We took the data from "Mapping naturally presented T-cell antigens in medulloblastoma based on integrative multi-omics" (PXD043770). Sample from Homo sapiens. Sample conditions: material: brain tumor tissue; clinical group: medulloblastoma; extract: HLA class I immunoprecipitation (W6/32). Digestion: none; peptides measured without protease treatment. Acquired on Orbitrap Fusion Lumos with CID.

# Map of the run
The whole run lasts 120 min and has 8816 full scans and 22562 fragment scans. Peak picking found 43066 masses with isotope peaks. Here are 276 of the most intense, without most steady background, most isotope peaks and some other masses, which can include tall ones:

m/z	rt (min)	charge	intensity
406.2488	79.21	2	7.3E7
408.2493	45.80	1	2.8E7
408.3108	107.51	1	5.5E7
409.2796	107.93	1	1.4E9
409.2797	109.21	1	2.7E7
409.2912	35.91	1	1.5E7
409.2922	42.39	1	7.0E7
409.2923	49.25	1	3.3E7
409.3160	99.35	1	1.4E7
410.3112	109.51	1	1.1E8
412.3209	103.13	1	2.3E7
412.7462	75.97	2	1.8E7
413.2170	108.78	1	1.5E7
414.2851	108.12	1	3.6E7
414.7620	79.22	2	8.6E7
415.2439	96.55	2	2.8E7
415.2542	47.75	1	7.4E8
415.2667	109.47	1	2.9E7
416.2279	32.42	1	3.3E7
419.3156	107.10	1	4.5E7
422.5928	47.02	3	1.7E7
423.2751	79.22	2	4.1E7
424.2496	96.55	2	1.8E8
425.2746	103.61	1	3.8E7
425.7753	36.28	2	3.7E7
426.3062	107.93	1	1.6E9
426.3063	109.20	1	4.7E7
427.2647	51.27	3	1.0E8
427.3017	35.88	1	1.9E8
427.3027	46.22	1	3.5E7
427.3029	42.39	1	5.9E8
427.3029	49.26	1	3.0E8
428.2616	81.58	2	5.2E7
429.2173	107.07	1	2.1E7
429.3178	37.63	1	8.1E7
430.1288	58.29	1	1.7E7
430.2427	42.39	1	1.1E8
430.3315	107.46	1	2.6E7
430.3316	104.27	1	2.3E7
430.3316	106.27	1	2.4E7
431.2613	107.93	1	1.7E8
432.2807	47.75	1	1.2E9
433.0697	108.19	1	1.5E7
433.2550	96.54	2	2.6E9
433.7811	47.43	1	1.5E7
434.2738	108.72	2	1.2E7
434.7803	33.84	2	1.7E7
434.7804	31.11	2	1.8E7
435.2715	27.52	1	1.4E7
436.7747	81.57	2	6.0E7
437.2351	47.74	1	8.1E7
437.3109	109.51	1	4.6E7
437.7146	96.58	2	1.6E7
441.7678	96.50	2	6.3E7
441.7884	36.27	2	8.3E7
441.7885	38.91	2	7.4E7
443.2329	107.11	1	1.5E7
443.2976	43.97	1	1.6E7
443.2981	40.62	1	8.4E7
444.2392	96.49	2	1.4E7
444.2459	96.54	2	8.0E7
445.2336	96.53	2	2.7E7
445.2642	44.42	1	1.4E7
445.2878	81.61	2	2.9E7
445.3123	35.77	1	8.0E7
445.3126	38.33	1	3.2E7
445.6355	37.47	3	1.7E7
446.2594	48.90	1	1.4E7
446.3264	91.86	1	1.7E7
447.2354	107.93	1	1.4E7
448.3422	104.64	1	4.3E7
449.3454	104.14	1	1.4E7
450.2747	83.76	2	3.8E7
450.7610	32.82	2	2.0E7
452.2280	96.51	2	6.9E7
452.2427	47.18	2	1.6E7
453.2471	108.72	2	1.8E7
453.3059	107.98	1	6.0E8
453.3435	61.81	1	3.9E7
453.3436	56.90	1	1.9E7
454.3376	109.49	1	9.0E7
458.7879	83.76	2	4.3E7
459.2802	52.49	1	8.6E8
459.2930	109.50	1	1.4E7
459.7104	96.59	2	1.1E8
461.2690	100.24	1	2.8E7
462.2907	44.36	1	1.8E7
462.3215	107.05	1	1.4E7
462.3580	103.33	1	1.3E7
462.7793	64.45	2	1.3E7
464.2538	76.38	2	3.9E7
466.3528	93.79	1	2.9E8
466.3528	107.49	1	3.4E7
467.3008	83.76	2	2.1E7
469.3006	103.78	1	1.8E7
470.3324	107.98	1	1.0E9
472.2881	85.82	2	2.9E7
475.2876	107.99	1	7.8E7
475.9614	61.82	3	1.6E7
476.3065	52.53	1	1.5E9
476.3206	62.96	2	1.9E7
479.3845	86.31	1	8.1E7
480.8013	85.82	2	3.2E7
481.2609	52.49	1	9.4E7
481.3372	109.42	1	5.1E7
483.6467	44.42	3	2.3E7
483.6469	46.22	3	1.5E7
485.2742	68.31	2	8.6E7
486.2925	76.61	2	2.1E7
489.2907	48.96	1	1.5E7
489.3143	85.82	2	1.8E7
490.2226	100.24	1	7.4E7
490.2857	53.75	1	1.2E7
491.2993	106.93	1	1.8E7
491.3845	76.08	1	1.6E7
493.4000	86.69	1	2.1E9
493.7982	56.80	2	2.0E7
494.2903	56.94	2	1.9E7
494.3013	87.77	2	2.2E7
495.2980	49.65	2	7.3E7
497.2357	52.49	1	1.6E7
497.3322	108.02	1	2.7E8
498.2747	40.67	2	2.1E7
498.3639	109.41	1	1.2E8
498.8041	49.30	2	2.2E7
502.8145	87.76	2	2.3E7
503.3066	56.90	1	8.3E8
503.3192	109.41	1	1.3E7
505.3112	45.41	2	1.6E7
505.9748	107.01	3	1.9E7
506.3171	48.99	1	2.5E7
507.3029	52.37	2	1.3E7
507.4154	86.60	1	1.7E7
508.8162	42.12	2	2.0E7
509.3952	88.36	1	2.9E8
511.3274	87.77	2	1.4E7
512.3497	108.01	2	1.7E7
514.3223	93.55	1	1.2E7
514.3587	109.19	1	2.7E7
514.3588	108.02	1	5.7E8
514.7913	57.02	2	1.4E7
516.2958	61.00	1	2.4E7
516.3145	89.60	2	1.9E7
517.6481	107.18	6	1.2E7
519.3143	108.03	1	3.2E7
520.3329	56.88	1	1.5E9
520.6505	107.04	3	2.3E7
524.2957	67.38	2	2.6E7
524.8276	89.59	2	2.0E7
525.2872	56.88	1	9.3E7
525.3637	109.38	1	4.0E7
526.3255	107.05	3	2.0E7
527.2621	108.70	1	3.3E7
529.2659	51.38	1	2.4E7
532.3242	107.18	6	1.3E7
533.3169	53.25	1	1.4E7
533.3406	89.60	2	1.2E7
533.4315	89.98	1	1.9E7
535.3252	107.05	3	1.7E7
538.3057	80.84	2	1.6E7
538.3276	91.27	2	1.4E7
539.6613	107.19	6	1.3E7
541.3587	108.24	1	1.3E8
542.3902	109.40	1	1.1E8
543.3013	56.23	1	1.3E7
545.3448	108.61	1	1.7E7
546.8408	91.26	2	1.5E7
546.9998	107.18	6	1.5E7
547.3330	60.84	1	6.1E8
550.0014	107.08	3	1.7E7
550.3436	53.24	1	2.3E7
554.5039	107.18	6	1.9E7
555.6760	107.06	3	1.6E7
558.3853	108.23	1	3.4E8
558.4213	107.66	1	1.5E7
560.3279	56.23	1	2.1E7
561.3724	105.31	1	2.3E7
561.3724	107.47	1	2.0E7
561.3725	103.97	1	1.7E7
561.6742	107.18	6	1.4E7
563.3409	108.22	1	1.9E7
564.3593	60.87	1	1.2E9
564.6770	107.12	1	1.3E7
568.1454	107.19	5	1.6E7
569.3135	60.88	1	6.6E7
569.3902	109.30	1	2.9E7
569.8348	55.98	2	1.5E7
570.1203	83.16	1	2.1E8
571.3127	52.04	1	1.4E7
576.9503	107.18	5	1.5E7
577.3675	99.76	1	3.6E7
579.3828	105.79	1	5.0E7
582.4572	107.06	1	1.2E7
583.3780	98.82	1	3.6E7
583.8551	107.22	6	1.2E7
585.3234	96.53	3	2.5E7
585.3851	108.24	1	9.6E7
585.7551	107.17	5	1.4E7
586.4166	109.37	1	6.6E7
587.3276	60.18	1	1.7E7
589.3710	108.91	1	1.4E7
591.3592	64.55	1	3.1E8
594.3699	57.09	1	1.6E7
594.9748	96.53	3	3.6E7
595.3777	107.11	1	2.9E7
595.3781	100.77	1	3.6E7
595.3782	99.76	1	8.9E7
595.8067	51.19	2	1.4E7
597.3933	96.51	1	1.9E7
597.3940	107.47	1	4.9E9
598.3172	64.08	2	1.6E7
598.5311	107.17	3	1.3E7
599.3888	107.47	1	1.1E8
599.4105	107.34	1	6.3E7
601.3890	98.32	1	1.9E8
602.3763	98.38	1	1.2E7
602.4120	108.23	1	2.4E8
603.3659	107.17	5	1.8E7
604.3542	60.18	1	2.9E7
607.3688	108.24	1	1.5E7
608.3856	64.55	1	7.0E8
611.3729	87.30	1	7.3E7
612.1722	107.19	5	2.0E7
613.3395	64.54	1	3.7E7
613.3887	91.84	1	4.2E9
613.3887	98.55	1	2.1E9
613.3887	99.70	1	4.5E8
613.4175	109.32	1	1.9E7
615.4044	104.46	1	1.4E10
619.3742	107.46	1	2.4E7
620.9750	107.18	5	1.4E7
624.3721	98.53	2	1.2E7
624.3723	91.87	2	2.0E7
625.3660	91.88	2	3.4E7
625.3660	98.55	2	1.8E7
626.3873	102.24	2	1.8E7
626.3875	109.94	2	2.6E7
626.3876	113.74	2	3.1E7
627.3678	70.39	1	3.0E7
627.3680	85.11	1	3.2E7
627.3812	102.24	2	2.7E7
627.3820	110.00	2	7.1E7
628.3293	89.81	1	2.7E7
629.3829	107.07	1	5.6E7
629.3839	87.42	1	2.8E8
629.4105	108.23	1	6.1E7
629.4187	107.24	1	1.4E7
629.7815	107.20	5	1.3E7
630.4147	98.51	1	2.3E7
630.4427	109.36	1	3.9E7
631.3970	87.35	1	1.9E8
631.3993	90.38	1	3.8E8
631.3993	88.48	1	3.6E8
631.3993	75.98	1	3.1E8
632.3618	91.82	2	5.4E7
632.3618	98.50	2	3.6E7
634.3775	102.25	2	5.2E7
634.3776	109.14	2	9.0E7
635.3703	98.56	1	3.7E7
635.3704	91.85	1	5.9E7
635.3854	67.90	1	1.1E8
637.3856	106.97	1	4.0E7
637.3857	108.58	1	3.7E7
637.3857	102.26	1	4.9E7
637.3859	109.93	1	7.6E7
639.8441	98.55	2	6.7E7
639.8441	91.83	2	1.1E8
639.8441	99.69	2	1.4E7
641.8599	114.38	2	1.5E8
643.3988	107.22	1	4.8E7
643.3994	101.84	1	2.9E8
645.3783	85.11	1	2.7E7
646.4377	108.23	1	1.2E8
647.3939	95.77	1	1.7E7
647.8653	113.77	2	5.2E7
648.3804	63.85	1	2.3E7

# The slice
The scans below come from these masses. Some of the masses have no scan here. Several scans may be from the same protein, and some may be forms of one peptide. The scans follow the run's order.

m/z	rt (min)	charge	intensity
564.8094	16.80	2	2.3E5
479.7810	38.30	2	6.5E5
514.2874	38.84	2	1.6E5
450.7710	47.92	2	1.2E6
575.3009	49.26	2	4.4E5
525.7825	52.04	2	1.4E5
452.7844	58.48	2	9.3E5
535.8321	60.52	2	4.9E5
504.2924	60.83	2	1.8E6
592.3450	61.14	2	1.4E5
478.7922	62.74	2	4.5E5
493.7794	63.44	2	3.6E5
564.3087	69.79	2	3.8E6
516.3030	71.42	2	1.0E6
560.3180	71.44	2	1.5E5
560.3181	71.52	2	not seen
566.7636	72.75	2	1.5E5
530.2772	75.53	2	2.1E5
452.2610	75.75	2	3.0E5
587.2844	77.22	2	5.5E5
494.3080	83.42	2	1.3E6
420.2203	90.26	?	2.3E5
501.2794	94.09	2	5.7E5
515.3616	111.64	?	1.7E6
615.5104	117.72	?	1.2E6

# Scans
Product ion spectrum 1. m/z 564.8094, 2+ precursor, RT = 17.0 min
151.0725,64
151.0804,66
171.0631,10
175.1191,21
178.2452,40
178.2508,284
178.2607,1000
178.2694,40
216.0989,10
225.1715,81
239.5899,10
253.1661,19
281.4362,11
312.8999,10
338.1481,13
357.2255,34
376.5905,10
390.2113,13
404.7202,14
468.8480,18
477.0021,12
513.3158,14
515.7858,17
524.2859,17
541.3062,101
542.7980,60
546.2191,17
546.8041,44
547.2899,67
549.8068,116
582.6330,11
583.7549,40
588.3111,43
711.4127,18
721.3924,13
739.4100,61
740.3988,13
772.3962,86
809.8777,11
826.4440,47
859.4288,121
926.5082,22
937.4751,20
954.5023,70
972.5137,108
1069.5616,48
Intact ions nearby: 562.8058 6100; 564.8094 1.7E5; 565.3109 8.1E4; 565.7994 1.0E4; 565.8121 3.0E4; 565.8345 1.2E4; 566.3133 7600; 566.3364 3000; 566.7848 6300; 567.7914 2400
Ions assigned:
ion	m/z
y1 +R	175.12
y3 +SQ	390.21
y5 +PT	588.31
y7 +PS	772.40
y8 +S	859.43
y9 +L	972.51
b3 +RLS	357.23
b5 +PS	541.31
b7 +PT	739.41
b8 +S	826.44
b9 +Q	954.50
b2-NH3	253.17
b5-NH3	524.29
b8-H2O 2+	404.72
b9-NH3	937.48
a5	513.32
a7	711.41
a9	926.51
Sequences that fit:
1. RLSPSPTSQR	very strong
From: Prelamin-A/C (LMNA, P02545)

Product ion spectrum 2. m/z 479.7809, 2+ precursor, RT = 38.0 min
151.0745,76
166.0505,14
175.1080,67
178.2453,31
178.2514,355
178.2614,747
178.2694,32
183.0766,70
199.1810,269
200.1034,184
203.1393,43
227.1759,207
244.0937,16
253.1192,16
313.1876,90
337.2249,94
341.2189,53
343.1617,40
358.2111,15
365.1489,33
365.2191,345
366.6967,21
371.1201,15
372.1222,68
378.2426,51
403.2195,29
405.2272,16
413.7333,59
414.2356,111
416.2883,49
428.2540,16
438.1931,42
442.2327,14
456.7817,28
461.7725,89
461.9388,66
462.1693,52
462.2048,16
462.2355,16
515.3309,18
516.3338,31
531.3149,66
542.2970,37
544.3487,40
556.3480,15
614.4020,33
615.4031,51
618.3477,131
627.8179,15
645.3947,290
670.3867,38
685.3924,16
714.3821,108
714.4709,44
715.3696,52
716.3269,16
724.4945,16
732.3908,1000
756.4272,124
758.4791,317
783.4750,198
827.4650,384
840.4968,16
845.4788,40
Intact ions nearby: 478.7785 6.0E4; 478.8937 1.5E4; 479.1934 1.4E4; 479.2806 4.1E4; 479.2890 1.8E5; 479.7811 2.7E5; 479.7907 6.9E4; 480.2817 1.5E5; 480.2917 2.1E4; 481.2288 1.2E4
Ions assigned:
ion	m/z
y2 +AL	203.14
y4 +EA	403.22
y5 +K	531.31
y6 +S	618.35
y7 +N	732.39
y7 2+	366.70
y8 +L	845.48
b2 +LL	227.18
b3 +N	341.22
b4 +S	428.25
b5 +K	556.35
b6 +E	685.39
b7 +A	756.43
b8 +A	827.47
b8 2+	414.24
y7-H2O	714.38
y7-NH3	715.37
b8-H2O 2+	405.23
a2	199.18
Sequences that fit:
1. LLNSKEAAL	very strong
From: Prelamin-A/C (LMNA, P02545)

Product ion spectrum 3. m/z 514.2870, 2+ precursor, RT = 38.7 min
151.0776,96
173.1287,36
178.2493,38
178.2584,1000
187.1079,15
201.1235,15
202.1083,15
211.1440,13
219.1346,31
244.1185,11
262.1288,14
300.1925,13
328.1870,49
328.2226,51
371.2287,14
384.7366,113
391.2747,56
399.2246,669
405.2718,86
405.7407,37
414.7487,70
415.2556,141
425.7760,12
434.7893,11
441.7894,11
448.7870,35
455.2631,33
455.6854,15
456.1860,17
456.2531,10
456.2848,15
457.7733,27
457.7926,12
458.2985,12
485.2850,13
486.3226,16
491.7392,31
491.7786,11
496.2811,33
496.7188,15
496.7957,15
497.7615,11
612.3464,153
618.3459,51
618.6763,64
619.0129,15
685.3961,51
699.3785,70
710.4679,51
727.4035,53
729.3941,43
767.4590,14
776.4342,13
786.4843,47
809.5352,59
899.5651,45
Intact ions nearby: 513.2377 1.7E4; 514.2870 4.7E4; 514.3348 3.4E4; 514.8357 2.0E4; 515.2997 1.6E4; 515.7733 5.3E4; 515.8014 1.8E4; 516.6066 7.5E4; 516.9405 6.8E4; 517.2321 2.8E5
Ions assigned: -
Sequences that fit: not identified

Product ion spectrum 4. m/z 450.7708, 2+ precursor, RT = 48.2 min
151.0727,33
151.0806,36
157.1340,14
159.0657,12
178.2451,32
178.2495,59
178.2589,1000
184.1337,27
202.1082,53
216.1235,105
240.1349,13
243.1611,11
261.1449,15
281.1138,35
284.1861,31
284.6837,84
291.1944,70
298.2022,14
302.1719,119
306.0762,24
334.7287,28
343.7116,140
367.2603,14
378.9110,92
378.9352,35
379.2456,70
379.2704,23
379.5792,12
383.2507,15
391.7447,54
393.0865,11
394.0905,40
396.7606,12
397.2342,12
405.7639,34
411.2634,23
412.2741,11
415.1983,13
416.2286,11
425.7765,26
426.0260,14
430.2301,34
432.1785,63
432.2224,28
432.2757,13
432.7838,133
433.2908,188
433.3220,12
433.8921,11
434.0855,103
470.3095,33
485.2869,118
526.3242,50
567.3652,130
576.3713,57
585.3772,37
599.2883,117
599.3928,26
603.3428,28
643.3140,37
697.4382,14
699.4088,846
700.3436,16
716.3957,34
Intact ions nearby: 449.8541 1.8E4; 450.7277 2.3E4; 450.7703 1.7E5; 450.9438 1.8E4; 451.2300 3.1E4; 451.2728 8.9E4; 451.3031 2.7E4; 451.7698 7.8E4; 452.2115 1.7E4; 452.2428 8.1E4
Ions assigned: -
Sequences that fit: no confident match

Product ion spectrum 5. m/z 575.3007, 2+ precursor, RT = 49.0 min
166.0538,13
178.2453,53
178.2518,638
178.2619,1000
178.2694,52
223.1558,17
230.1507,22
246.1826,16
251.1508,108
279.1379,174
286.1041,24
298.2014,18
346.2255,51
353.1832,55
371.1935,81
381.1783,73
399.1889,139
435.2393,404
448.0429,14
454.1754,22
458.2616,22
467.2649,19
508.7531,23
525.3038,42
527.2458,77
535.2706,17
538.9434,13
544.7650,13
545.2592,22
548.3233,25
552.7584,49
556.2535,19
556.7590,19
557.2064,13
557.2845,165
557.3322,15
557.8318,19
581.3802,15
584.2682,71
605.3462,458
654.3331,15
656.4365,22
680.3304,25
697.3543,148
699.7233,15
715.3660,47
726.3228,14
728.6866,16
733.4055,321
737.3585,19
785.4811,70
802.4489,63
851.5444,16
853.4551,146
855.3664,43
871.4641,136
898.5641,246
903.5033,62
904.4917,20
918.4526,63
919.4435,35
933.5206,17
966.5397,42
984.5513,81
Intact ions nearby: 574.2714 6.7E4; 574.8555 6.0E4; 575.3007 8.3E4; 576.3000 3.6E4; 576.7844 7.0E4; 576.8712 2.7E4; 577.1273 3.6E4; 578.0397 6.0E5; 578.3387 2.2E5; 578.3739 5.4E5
Ions assigned:
ion	m/z
y1 +M[+15.9949]	166.05
y2 +I	279.14
y3 +R	435.24
y4 +L	548.32
y5 +G	605.35
y6 +Q	733.41
y8 +SI	933.52
y8 2+	467.26
b5	545.26
b7 +GL	715.37
b8 +R	871.46
b9 +I	984.55
y8-H2O 2+	458.26
b3-H2O	286.10
b4-H2O	399.19
b5-H2O	527.25
b6-H2O	584.27
b7-H2O	697.35
b8-H2O	853.46
b9-H2O	966.54
Sequences that fit:
1. ESSIQGLRIM[+15.9949]	very strong
From: Actin-related protein 2/3 complex subunit 1A (ARPC1A, Q92747)

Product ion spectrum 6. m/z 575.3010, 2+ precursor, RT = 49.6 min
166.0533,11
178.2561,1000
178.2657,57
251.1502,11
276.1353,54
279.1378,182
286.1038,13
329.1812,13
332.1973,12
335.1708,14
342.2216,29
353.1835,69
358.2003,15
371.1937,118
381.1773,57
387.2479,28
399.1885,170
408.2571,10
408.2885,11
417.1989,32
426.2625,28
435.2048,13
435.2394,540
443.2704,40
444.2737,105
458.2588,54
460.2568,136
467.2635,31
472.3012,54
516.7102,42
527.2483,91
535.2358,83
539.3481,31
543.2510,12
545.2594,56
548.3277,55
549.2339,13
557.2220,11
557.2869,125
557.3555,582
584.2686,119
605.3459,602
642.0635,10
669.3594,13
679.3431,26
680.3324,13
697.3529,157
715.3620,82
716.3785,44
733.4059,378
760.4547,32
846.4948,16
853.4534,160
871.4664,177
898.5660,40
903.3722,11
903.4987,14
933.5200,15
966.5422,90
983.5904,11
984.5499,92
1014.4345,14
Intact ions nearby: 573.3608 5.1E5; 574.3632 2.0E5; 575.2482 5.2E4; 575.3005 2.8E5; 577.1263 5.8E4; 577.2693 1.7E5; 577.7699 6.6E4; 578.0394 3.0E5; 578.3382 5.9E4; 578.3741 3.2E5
The same precursor as scan 5. Recurring here: scan 5's y1, y2, y3, y4, y5, y6, y8 and y8 2+.
Ions assigned:
ion	m/z
y1 +M[+15.9949]	166.05
y2 +I	279.14
y3 +R	435.24
y4 +L	548.33
y5 +G	605.35
y6 +Q	733.41
y7 +I	846.49
y8 +S	933.52
y8 2+	467.26
b4	417.20
b5 +Q	545.26
b7 +GL	715.36
b8 +R	871.47
b9 +I	984.55
y6-NH3	716.38
y8-H2O 2+	458.26
b3-H2O	286.10
b4-H2O	399.19
b5-H2O	527.25
b6-H2O	584.27
b7-H2O	697.35
b8-H2O	853.45
b9-H2O	966.54
int(SIQ)	329.18
Sequences that fit:
1. ESSIQGLRIM[+15.9949]	very strong
From: Actin-related protein 2/3 complex subunit 1A (ARPC1A, Q92747)

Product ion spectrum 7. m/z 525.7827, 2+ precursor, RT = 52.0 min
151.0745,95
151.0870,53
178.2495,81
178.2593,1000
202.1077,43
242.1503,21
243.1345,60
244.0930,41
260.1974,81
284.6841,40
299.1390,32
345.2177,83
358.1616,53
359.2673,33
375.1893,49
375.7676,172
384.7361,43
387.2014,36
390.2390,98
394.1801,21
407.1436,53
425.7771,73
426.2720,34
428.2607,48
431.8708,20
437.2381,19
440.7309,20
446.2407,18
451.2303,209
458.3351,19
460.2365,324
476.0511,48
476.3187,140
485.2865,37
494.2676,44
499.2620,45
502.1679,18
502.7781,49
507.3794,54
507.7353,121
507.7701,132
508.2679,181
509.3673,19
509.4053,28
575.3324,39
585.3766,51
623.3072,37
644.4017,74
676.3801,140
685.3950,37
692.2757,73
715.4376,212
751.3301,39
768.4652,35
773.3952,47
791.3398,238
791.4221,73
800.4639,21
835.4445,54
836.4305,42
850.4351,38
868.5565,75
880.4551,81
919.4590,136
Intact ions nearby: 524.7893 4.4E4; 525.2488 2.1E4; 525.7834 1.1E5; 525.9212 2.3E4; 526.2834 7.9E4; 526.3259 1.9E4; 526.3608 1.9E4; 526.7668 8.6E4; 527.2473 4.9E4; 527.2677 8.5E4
Ions assigned:
ion	m/z
y3 +DQL	375.19
y5 +FT	623.31
y7 +TR	880.46
y7 2+	440.73
b4	428.26
b5 +F	575.33
b6 +T	676.38
b8 +DQ	919.46
b8 2+	460.24
y2-H2O	242.15
y2-NH3	243.13
y3-NH3	358.16
b7-H2O	773.40
b7-H2O 2+	387.20
b8-H2O 2+	451.23
Sequences that fit:
1. GLTRFTDQL	very strong
From: Pre-mRNA-splicing factor SYF1 (XAB2, Q9HCS7)

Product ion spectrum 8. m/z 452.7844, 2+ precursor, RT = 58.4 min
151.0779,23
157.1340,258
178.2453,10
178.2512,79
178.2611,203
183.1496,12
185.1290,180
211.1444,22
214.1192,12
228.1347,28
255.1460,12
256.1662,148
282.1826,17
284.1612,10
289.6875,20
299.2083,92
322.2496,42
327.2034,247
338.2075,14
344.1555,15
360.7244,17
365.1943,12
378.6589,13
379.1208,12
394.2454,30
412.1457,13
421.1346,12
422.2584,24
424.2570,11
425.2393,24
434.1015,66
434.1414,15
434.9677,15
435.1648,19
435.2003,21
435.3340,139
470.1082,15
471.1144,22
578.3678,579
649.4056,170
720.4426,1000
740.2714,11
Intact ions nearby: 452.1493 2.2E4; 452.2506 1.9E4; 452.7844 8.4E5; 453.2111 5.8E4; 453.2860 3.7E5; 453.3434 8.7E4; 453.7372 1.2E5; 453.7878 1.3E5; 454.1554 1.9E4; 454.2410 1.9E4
Ions assigned:
ion	m/z
y2 +HV	255.15
y5 +PIL	578.37
y5 2+	289.69
y6 +A	649.41
y7 +A	720.44
y7 2+	360.72
b2 +AI	185.13
b3 +A	256.17
b4 +A	327.20
b5 +P	424.26
b8 2+ +ILH	394.25
a2	157.13
a4	299.21
int(PI-CO)	183.15
int(PI)	211.14
int(API)	282.18
Sequences that fit:
1. AIAAPILHV	very strong
From: Glutathione hydrolase 5 proenzyme (GGT5, P36269)

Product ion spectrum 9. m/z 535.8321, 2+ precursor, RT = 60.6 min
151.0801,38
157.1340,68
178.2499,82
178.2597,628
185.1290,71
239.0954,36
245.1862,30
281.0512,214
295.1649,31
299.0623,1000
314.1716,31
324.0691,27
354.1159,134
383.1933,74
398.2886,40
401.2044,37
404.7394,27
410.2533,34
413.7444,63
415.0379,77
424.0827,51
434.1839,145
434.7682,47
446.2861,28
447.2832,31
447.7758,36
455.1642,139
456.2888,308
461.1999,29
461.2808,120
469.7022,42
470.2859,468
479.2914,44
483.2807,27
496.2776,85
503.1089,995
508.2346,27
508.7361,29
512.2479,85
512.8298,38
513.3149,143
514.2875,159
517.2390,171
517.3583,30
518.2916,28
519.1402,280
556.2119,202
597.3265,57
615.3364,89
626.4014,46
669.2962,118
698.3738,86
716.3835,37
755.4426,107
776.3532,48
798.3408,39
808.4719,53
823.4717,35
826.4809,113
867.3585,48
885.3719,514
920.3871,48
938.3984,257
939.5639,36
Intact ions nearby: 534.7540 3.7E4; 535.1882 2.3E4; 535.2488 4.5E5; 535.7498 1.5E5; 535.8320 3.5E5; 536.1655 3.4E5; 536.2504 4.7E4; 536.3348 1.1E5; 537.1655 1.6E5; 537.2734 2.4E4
Ions assigned:
ion	m/z
y2 +LL	245.19
b3 +RLK	398.29
b4 +D	513.31
b5 +L	626.40
b6 +E	755.44
b7 +A	826.48
b7 2+	413.74
b8 +L	939.56
b8 2+	470.29
b7-H2O	808.47
b7-H2O 2+	404.74
b8-H2O 2+	461.28
Sequences that fit:
1. RLKDLEALL	very strong
From: Prelamin-A/C (LMNA, P02545)

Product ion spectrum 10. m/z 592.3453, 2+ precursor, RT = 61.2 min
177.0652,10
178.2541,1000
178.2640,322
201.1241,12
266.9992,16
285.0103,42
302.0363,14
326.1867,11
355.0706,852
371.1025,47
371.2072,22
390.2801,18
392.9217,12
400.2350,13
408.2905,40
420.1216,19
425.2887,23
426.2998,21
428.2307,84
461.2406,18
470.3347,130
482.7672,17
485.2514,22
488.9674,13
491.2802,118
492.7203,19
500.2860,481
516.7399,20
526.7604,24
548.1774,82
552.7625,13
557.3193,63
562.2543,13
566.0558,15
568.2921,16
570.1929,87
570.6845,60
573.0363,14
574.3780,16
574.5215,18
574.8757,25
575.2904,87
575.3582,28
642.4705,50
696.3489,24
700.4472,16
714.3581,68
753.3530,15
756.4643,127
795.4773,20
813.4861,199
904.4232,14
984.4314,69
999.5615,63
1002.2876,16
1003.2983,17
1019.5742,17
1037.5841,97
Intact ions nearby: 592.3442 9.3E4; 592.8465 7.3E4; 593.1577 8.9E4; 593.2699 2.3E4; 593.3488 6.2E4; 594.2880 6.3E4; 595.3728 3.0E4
Ions assigned:
ion	m/z
y4	470.33
y7 +GTQ	756.46
y8 +G	813.49
y9 +W	999.56
y9 2+	500.29
b3 +ALW	371.21
b4 +G	428.23
b5 +G	485.25
b7 +TQ	714.36
b10 +PLL	1037.58
y8-H2O	795.48
y9-H2O 2+	491.28
b6-H2O	568.29
b7-H2O	696.35
b10-H2O	1019.57
a4	400.24
Sequences that fit:
1. ALWGGTQPLLK	very strong
From: Transmembrane protein 234 (TMEM234, Q8WY98)

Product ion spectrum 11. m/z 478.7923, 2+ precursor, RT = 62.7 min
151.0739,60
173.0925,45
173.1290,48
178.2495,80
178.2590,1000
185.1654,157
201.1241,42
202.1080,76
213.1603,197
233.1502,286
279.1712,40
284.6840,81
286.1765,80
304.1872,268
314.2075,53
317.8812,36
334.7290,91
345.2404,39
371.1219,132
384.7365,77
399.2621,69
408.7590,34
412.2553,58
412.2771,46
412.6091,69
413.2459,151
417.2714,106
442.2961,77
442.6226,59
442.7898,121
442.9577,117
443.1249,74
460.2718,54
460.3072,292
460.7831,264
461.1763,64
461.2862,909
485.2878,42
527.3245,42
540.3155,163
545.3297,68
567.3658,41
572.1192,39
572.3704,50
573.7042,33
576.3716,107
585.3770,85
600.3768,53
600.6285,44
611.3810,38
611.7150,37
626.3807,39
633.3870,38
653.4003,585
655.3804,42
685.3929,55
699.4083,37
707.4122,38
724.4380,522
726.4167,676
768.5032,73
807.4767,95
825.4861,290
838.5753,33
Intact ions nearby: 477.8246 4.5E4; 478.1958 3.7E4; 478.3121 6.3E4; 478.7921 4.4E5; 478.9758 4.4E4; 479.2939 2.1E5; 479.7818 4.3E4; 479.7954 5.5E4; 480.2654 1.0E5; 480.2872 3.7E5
Ions assigned:
ion	m/z
y2 +TL	233.15
y3 +A	304.19
y4 +I	417.27
y5 +Q	545.33
b2 +VL	213.16
b4 +AQ	412.26
b5 +Q	540.32
b6 +I	653.40
b7 +A	724.44
b8 +T	825.49
y3-H2O	286.18
y4-H2O	399.26
y5-H2O	527.32
y6-H2O	655.38
y7-H2O	726.42
b7-NH3	707.41
b8-H2O	807.48
a2	185.17
int(AT)	173.09
Sequences that fit:
1. VLAQQIATL	very strong
From: Syntaxin-binding protein 2 (STXBP2, Q15833)

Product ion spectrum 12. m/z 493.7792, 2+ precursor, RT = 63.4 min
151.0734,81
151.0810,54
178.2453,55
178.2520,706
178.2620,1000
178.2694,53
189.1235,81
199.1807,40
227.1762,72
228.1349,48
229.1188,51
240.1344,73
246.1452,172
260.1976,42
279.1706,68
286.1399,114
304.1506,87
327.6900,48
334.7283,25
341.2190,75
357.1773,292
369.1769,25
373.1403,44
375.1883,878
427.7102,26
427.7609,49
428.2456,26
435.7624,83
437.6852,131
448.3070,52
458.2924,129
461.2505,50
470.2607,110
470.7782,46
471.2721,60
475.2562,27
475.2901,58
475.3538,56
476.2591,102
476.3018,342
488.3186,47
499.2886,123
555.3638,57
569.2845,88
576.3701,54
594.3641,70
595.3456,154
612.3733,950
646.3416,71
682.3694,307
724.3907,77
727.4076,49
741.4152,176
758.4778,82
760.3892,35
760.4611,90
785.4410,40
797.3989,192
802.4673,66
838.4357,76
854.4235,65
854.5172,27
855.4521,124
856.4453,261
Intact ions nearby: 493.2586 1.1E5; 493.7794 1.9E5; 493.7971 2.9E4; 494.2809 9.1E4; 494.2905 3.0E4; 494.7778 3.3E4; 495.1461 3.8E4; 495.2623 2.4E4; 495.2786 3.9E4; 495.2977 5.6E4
Ions assigned:
ion	m/z
y2 +NL	246.15
y3 +E	375.19
y6 +SAI	646.34
y7 +N	760.39
b2 +IL	227.18
b3 +N	341.22
b5 +SA	499.29
b6 +I	612.37
b7 +E	741.42
b8 +N	855.45
y2-H2O	228.13
y2-NH3	229.12
y3-H2O	357.18
y4-H2O	470.26
y8-NH3	856.45
b6-H2O	594.36
b6-NH3	595.35
b7-NH3	724.39
b8-NH3	838.44
a2	199.18
Sequences that fit:
1. ILNSAIENL	very strong
From: Amyloid beta precursor protein binding family B member 2 (APBB2, Q92870)

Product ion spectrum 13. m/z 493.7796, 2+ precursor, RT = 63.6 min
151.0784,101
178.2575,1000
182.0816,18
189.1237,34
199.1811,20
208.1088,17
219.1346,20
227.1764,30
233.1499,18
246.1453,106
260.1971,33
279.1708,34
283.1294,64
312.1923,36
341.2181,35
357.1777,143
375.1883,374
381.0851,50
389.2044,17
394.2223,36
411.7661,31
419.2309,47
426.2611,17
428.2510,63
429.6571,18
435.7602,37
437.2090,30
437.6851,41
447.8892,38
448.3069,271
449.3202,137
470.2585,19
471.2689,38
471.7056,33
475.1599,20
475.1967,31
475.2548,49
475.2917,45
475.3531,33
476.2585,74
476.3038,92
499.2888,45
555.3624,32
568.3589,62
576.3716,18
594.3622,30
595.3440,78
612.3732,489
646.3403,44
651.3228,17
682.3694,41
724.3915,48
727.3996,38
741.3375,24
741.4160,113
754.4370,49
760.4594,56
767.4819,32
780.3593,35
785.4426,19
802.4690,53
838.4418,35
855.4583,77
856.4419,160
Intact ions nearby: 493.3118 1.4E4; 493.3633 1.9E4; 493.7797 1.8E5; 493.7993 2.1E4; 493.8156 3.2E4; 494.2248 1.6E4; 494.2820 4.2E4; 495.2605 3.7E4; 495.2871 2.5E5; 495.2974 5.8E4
Same precursor as scan 12 and at about the same time. Shared peaks include scan 12's b3, b5, b6, b7, b8, y2, y3 and y6.
Ions assigned:
ion	m/z
y2 +NL	246.15
y3 +E	375.19
y6 +SAI	646.34
b2 +IL	227.18
b3 +N	341.22
b4 +S	428.25
b5 +A	499.29
b6 +I	612.37
b7 +E	741.42
b8 +N	855.46
y3-H2O	357.18
y4-H2O	470.26
y8-NH3	856.44
b6-H2O	594.36
b6-NH3	595.34
b7-NH3	724.39
a2	199.18
Sequences that fit:
1. ILNSAIENL	very strong
From: Amyloid beta precursor protein binding family B member 2 (APBB2, Q92870)

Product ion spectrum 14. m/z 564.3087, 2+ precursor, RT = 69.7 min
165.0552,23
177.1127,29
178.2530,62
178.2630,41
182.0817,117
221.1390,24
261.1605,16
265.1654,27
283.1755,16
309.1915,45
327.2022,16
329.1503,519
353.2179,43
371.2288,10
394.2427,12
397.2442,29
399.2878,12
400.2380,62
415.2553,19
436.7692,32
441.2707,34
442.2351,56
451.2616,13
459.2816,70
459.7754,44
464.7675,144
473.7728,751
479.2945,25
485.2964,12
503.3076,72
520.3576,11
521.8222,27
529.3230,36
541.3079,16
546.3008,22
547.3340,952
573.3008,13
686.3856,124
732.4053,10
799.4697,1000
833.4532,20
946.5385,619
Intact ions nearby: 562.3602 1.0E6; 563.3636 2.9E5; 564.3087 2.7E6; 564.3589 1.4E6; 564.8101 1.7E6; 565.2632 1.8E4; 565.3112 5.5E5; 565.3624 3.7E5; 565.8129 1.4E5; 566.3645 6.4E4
Ions assigned:
ion	m/z
y1 +Y	182.08
y2 +F	329.15
y3 +L	442.24
b5	573.30
b6 +L	686.39
b7 +L	799.47
b7 2+	400.24
b8 +F	946.54
b8 2+	473.77
b8-H2O 2+	464.77
int(LF)	261.16
Sequences that fit:
1. RLSDTLLFY	strong
2. NKTQTILFY	very weak
From: Protein C-mannosyl-transferase DPY19L3 (DPY19L3, Q6ZPD9)

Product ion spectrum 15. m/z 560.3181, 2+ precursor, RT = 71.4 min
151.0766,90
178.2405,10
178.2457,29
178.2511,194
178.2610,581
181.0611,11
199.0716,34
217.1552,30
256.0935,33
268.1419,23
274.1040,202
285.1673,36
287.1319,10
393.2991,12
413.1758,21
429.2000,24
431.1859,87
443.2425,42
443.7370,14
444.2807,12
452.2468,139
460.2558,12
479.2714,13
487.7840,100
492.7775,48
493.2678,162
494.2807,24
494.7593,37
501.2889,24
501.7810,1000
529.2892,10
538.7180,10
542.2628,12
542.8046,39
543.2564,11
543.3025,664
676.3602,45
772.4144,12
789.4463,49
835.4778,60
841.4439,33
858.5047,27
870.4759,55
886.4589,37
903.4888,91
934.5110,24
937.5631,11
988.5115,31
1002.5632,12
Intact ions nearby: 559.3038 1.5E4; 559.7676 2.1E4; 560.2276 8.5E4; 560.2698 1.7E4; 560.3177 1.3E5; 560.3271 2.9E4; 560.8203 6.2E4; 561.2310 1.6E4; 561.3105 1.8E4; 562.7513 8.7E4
Ions assigned:
ion	m/z
y2 +VV	217.16
y4 +LN	444.28
y7 +PFF	835.48
b2 +QR	285.17
b4 +PF	529.29
b5 +F	676.36
b6 +L	789.45
b7 +N	903.49
b7 2+	452.25
b8 +V	1002.56
b8 2+	501.78
y8-NH3 2+	487.78
b2-NH3	268.14
b6-NH3	772.41
b7-NH3	886.46
b7-H2O 2+	443.24
b7-NH3 2+	443.74
b8-H2O 2+	492.78
b8-NH3 2+	493.27
Sequences that fit:
1. QRPFFLNVV	very strong
From: Glutathione hydrolase 5 proenzyme (GGT5, P36269)

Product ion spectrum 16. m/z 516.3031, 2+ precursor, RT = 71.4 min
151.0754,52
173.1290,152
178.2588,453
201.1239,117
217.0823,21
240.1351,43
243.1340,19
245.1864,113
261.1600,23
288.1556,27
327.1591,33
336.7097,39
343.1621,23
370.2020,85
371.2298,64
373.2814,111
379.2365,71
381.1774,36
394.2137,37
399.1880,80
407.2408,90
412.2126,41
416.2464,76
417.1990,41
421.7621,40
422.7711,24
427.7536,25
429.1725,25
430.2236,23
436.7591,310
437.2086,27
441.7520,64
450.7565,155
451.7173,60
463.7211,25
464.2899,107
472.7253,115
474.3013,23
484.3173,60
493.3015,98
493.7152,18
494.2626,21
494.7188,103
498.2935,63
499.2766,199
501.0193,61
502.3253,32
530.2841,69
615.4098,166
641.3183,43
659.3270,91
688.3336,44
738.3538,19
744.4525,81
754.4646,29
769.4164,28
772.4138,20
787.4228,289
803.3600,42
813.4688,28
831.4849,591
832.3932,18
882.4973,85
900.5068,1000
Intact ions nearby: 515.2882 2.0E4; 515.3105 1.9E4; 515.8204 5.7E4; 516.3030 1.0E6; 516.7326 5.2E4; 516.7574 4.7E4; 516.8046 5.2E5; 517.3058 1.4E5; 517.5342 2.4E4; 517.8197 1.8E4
Ions assigned:
ion	m/z
y2 +LL	245.19
y3 +K	373.28
y4 +E	502.33
y5 +I	615.41
y6 +E	744.45
y7 +S	831.48
y7 2+	416.25
b2 +SL	201.12
b3 +S	288.16
b4 +E	417.20
b5 +I	530.28
b6 +E	659.33
b7 +K	787.42
b7 2+	394.21
b8 +L	900.51
b8 2+	450.76
y4-H2O	484.32
y7-H2O	813.47
y7-H2O 2+	407.24
b4-H2O	399.19
b6-H2O	641.32
b7-H2O	769.42
b8-H2O	882.50
b8-H2O 2+	441.75
a2	173.13
int(SE)	217.08
int(EI)	243.13
int(IEK)	371.23
Sequences that fit:
1. SLSEIEKLL	strong
2. SLSELKELL	very weak
From: ADP-ribosylation factor-like protein 4A (ARL4A, P40617)

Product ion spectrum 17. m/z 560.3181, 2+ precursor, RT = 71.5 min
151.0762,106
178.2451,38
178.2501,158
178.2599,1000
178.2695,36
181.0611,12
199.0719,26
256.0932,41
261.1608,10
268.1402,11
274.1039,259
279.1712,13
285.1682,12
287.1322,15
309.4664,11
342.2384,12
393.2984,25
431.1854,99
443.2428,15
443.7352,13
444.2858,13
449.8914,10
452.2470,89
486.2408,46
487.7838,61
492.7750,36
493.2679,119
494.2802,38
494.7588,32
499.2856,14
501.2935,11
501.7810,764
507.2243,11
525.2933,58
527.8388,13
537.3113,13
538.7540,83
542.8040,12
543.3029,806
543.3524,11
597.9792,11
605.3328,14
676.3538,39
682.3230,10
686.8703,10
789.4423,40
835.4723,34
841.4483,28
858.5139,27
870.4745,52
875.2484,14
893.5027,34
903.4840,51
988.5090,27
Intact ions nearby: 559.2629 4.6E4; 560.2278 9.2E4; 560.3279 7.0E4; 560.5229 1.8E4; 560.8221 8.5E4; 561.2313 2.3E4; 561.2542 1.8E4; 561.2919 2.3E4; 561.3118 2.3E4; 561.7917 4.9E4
Same precursor as scan 15 and at about the same time. The peaks in common include scan 15's b2, b5, b6, b7, b7 2+, b8 2+, y4 and y7.
Ions assigned:
ion	m/z
y4	444.29
y7 +PFF	835.47
b2 +QR	285.17
b5 +PFF	676.35
b6 +L	789.44
b7 +N	903.48
b7 2+	452.25
b8 2+ +V	501.78
y8-NH3 2+	487.78
b2-NH3	268.14
b7-H2O 2+	443.24
b7-NH3 2+	443.74
b8-H2O 2+	492.78
b8-NH3 2+	493.27
Sequences that fit:
1. QRPFFLNVV	strong
From: Glutathione hydrolase 5 proenzyme (GGT5, P36269)

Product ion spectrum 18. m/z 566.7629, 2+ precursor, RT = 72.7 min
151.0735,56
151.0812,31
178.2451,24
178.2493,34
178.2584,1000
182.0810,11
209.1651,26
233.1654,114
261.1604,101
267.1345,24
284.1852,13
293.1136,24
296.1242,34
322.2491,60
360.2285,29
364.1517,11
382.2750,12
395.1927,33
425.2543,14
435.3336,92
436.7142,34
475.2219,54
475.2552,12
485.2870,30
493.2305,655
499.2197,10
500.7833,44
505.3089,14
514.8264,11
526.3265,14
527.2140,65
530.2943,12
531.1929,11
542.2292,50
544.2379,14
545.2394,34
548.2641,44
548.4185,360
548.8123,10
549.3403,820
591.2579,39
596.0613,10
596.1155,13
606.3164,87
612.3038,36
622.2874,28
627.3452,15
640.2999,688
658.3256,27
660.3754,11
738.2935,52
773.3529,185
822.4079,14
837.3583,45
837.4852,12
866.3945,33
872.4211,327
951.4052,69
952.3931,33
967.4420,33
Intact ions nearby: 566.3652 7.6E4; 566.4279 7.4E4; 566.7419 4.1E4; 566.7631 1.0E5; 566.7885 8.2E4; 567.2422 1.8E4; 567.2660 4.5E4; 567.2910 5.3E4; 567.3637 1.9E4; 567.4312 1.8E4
Ions assigned:
ion	m/z
y2 +TF	267.13
y4 +PE	493.23
y5 +L	606.32
b2 +YE	293.11
b3 +A	364.15
b4 +Y	527.21
b5 +L	640.30
b7 +PE	866.39
b8 +T	967.44
y4-H2O	475.22
y7-H2O	822.41
b5-H2O	622.29
a4	499.22
a5	612.30
Sequences that fit:
1. YEAYLPETF	very strong
From: Stromal membrane-associated protein 2 (SMAP2, Q8WU79)
Likely interfering peptide: FLVDIM[+15.9949]EHL [z=2] - b2 261.16, b3 360.23, b4 475.26, y4 545.24, y5 658.33, y6 773.35, y7 872.42

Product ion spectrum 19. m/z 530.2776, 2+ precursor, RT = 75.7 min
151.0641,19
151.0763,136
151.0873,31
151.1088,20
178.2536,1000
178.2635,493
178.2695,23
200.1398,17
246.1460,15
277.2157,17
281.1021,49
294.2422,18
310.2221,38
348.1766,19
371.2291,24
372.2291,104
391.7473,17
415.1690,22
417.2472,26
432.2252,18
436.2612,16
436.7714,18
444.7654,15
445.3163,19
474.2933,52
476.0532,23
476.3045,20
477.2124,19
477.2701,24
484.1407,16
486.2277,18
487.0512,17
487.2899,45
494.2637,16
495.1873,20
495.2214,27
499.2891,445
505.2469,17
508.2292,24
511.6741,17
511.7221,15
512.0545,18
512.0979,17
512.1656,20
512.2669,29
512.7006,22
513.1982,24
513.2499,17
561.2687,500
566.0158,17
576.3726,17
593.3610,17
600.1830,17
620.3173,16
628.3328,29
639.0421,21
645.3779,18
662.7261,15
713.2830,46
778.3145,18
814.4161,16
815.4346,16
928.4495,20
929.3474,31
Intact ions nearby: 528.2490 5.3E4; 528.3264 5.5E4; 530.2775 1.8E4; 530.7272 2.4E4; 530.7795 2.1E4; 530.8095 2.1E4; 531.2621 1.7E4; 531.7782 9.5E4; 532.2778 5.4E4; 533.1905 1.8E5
Ions assigned:
ion	m/z
y2 +NL	246.15
y3 +W	432.23
y4 +E	561.27
b5	499.29
b6 +E	628.33
b7 +W	814.42
b8 +N	928.45
Sequences that fit:
1. TQVGIEWNL	weak
From: Cytochrome c oxidase subunit 7B, mitochondrial (COX7B, P24311), if the peptide is right

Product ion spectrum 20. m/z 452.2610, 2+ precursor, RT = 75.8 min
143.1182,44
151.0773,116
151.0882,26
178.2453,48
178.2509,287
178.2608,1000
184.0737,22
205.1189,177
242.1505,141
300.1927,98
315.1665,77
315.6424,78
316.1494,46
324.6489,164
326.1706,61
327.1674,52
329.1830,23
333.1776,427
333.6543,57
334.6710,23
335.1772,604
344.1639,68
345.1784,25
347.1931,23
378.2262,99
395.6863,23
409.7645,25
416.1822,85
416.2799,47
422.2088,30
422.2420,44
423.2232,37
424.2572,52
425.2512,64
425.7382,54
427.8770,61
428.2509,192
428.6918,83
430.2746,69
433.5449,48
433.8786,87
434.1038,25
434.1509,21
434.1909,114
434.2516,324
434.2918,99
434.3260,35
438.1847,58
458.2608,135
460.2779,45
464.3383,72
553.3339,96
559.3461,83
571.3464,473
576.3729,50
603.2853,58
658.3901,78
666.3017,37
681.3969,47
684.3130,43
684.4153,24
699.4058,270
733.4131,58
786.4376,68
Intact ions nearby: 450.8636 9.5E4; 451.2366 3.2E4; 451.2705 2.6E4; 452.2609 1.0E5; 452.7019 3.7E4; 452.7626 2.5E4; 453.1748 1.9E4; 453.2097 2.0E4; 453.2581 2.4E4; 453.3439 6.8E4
Ions assigned:
ion	m/z
y2 +SV	205.12
y3 +Q	333.18
y5 +LL	559.35
y7 +SS	733.41
b4	345.18
b5 +L	458.26
b6 +L	571.35
b7 +Q	699.41
b8 +S	786.44
y3-H2O	315.17
y3-NH3	316.15
y4-H2O	428.25
b4-H2O	327.17
b6-H2O	553.33
b7-H2O	681.40
a2	143.12
int(LQS)	329.18
Sequences that fit:
1. GLSSLLQSV	very strong
From: Regulation of nuclear pre-mRNA domain-containing protein 2 (RPRD2, Q5VT52)

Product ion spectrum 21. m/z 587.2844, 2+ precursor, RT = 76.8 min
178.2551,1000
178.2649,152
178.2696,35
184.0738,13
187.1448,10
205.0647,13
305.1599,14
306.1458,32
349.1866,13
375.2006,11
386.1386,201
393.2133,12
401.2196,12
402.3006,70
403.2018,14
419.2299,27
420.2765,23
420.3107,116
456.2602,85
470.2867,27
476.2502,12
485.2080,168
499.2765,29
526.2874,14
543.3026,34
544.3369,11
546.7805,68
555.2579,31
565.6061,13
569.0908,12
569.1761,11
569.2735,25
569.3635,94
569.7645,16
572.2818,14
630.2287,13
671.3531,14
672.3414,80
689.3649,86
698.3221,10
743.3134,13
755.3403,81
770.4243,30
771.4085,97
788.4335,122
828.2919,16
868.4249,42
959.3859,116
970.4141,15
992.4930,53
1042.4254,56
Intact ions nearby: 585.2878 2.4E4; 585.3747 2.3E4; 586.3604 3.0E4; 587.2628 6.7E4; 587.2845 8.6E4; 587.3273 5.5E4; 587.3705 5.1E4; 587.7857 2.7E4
Ions assigned:
ion	m/z
y3 +GM[+15.9949]Y	386.14
y4 +V	485.21
y6 +NV	698.32
y7 +G	755.34
y8 +L	868.42
b3 +GFT	306.15
b4 +L	419.23
b5 +G	476.25
b7 +NV	689.36
b8 +V	788.43
b10 +GM[+15.9949]	992.49
b4-H2O	401.22
b6-H2O	572.28
b7-H2O	671.35
b7-NH3	672.34
b8-H2O	770.42
b8-NH3	771.41
int(VVGM[+15.9949])	403.20
Sequences that fit:
1. GFTLGNVVGM[+15.9949]Y	very strong
From: Short transmembrane mitochondrial protein 1 (STMP1, E0CX11)

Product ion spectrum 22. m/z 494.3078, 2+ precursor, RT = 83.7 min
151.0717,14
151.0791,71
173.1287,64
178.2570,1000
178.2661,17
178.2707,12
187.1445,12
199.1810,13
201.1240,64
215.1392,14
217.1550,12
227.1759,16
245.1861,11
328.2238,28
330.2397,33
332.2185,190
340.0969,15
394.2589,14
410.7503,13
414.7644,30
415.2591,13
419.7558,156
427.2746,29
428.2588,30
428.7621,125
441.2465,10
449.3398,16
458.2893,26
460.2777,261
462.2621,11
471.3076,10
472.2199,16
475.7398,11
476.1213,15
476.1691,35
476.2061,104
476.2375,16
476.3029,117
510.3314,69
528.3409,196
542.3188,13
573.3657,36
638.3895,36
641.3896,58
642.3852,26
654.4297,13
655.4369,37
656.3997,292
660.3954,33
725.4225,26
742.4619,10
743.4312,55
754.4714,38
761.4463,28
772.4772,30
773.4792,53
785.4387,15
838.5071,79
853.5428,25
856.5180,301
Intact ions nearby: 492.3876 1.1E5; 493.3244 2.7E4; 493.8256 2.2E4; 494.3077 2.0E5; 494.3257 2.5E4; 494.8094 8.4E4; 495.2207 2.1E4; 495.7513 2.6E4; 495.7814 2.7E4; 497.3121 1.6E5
Ions assigned:
ion	m/z
y2 +LL	245.19
y3 +S	332.22
y4 +Q	460.28
y5 +I	573.37
y6 +S	660.40
y7 +T	761.45
b2 +IL	227.18
b3 +T	328.22
b4 +S	415.26
b5 +I	528.34
b6 +Q	656.40
b7 +S	743.43
b8 +L	856.52
y6-H2O	642.39
b5-H2O	510.33
b6-H2O	638.39
b7-H2O	725.42
b8-H2O	838.51
a2	199.18
int(SI-CO)	173.13
int(LT-CO)	187.14
int(SI)	201.12
int(LT)	215.14
Sequences that fit:
1. ILTSIQSLL	very strong
From: Ubiquitin-conjugating enzyme E2 A (UBE2A, P49459) (or a close relative)

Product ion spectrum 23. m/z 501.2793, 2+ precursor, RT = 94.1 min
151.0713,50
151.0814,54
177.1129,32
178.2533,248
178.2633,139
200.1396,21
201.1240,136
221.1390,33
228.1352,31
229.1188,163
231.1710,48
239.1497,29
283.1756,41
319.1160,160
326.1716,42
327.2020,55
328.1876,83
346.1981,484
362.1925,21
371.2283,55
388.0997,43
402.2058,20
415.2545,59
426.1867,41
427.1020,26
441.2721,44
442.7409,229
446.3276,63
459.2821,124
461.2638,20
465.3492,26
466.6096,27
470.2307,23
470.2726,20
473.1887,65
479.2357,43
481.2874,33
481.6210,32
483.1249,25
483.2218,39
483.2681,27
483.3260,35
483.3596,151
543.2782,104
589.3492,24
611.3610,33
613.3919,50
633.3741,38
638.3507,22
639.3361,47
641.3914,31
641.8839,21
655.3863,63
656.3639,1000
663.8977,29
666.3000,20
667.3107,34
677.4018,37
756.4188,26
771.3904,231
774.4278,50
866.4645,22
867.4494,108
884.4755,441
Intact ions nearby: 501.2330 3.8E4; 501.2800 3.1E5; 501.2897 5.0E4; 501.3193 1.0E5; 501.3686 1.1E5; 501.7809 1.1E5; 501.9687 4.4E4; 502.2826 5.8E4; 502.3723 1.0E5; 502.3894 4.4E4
Ions assigned:
ion	m/z
y2 +LV	231.17
y3 +D	346.20
y4 +I	459.28
y7 +SDL	774.43
b2 +NL	228.14
b5 +SDL	543.28
b6 +I	656.36
b7 +D	771.39
b8 +L	884.48
y3-H2O	328.19
y4-H2O	441.27
y7-H2O	756.42
b6-H2O	638.35
b6-NH3	639.34
b8-H2O	866.46
b8-NH3	867.45
a2	200.14
int(LS)	201.12
int(DL)	229.12
Sequences that fit:
1. NLSDLIDLV	very strong
From: F-actin-capping protein subunit beta (CAPZB, P47756)

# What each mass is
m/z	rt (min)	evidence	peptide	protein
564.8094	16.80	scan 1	RLSPSPTSQR	LMNA
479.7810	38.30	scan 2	LLNSKEAAL	LMNA
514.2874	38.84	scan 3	unlabelled	-
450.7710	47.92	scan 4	unlabelled	-
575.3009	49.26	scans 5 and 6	ESSIQGLRIM[+15.9949]	ARPC1A
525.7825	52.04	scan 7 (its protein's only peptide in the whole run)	GLTRFTDQL	XAB2 (rests on one peptide)
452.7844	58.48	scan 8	AIAAPILHV	GGT5
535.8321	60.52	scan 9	RLKDLEALL	LMNA
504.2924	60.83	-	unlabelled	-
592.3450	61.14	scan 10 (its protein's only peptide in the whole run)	ALWGGTQPLLK	TMEM234 (rests on one peptide)
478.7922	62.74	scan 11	VLAQQIATL	STXBP2
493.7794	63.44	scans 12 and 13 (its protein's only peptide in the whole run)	ILNSAIENL	APBB2 (rests on one peptide)
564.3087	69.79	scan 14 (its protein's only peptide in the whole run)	RLSDTLLFY	DPY19L3 (rests on one peptide)
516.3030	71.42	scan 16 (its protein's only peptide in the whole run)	SLSEIEKLL	ARL4A (rests on one peptide)
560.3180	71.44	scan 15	QRPFFLNVV	GGT5
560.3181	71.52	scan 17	QRPFFLNVV	GGT5
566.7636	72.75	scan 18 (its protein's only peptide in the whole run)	YEAYLPETF	SMAP2 (rests on one peptide)
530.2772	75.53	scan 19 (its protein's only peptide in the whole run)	TQVGIEWNL (uncertain)	COX7B, if the peptide is right (rests on one peptide)
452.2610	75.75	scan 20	GLSSLLQSV	RPRD2
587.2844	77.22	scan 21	GFTLGNVVGM[+15.9949]Y	STMP1
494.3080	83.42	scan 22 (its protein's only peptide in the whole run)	ILTSIQSLL	UBE2A (or a close relative) (rests on one peptide)
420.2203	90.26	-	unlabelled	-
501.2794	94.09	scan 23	NLSDLIDLV	CAPZB
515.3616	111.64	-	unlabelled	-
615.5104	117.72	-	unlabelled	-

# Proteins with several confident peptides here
- Scans 1, 2 and 9: 3 peptides of Prelamin-A/C (LMNA, P02545). These scans cover residues 133-148 and 388-397 of its 664 residues.
- Scans 8, 15 and 17: 2 peptides of Glutathione hydrolase 5 proenzyme (GGT5, P36269). These scans cover residues 516-524 and 553-561 of its 586 residues.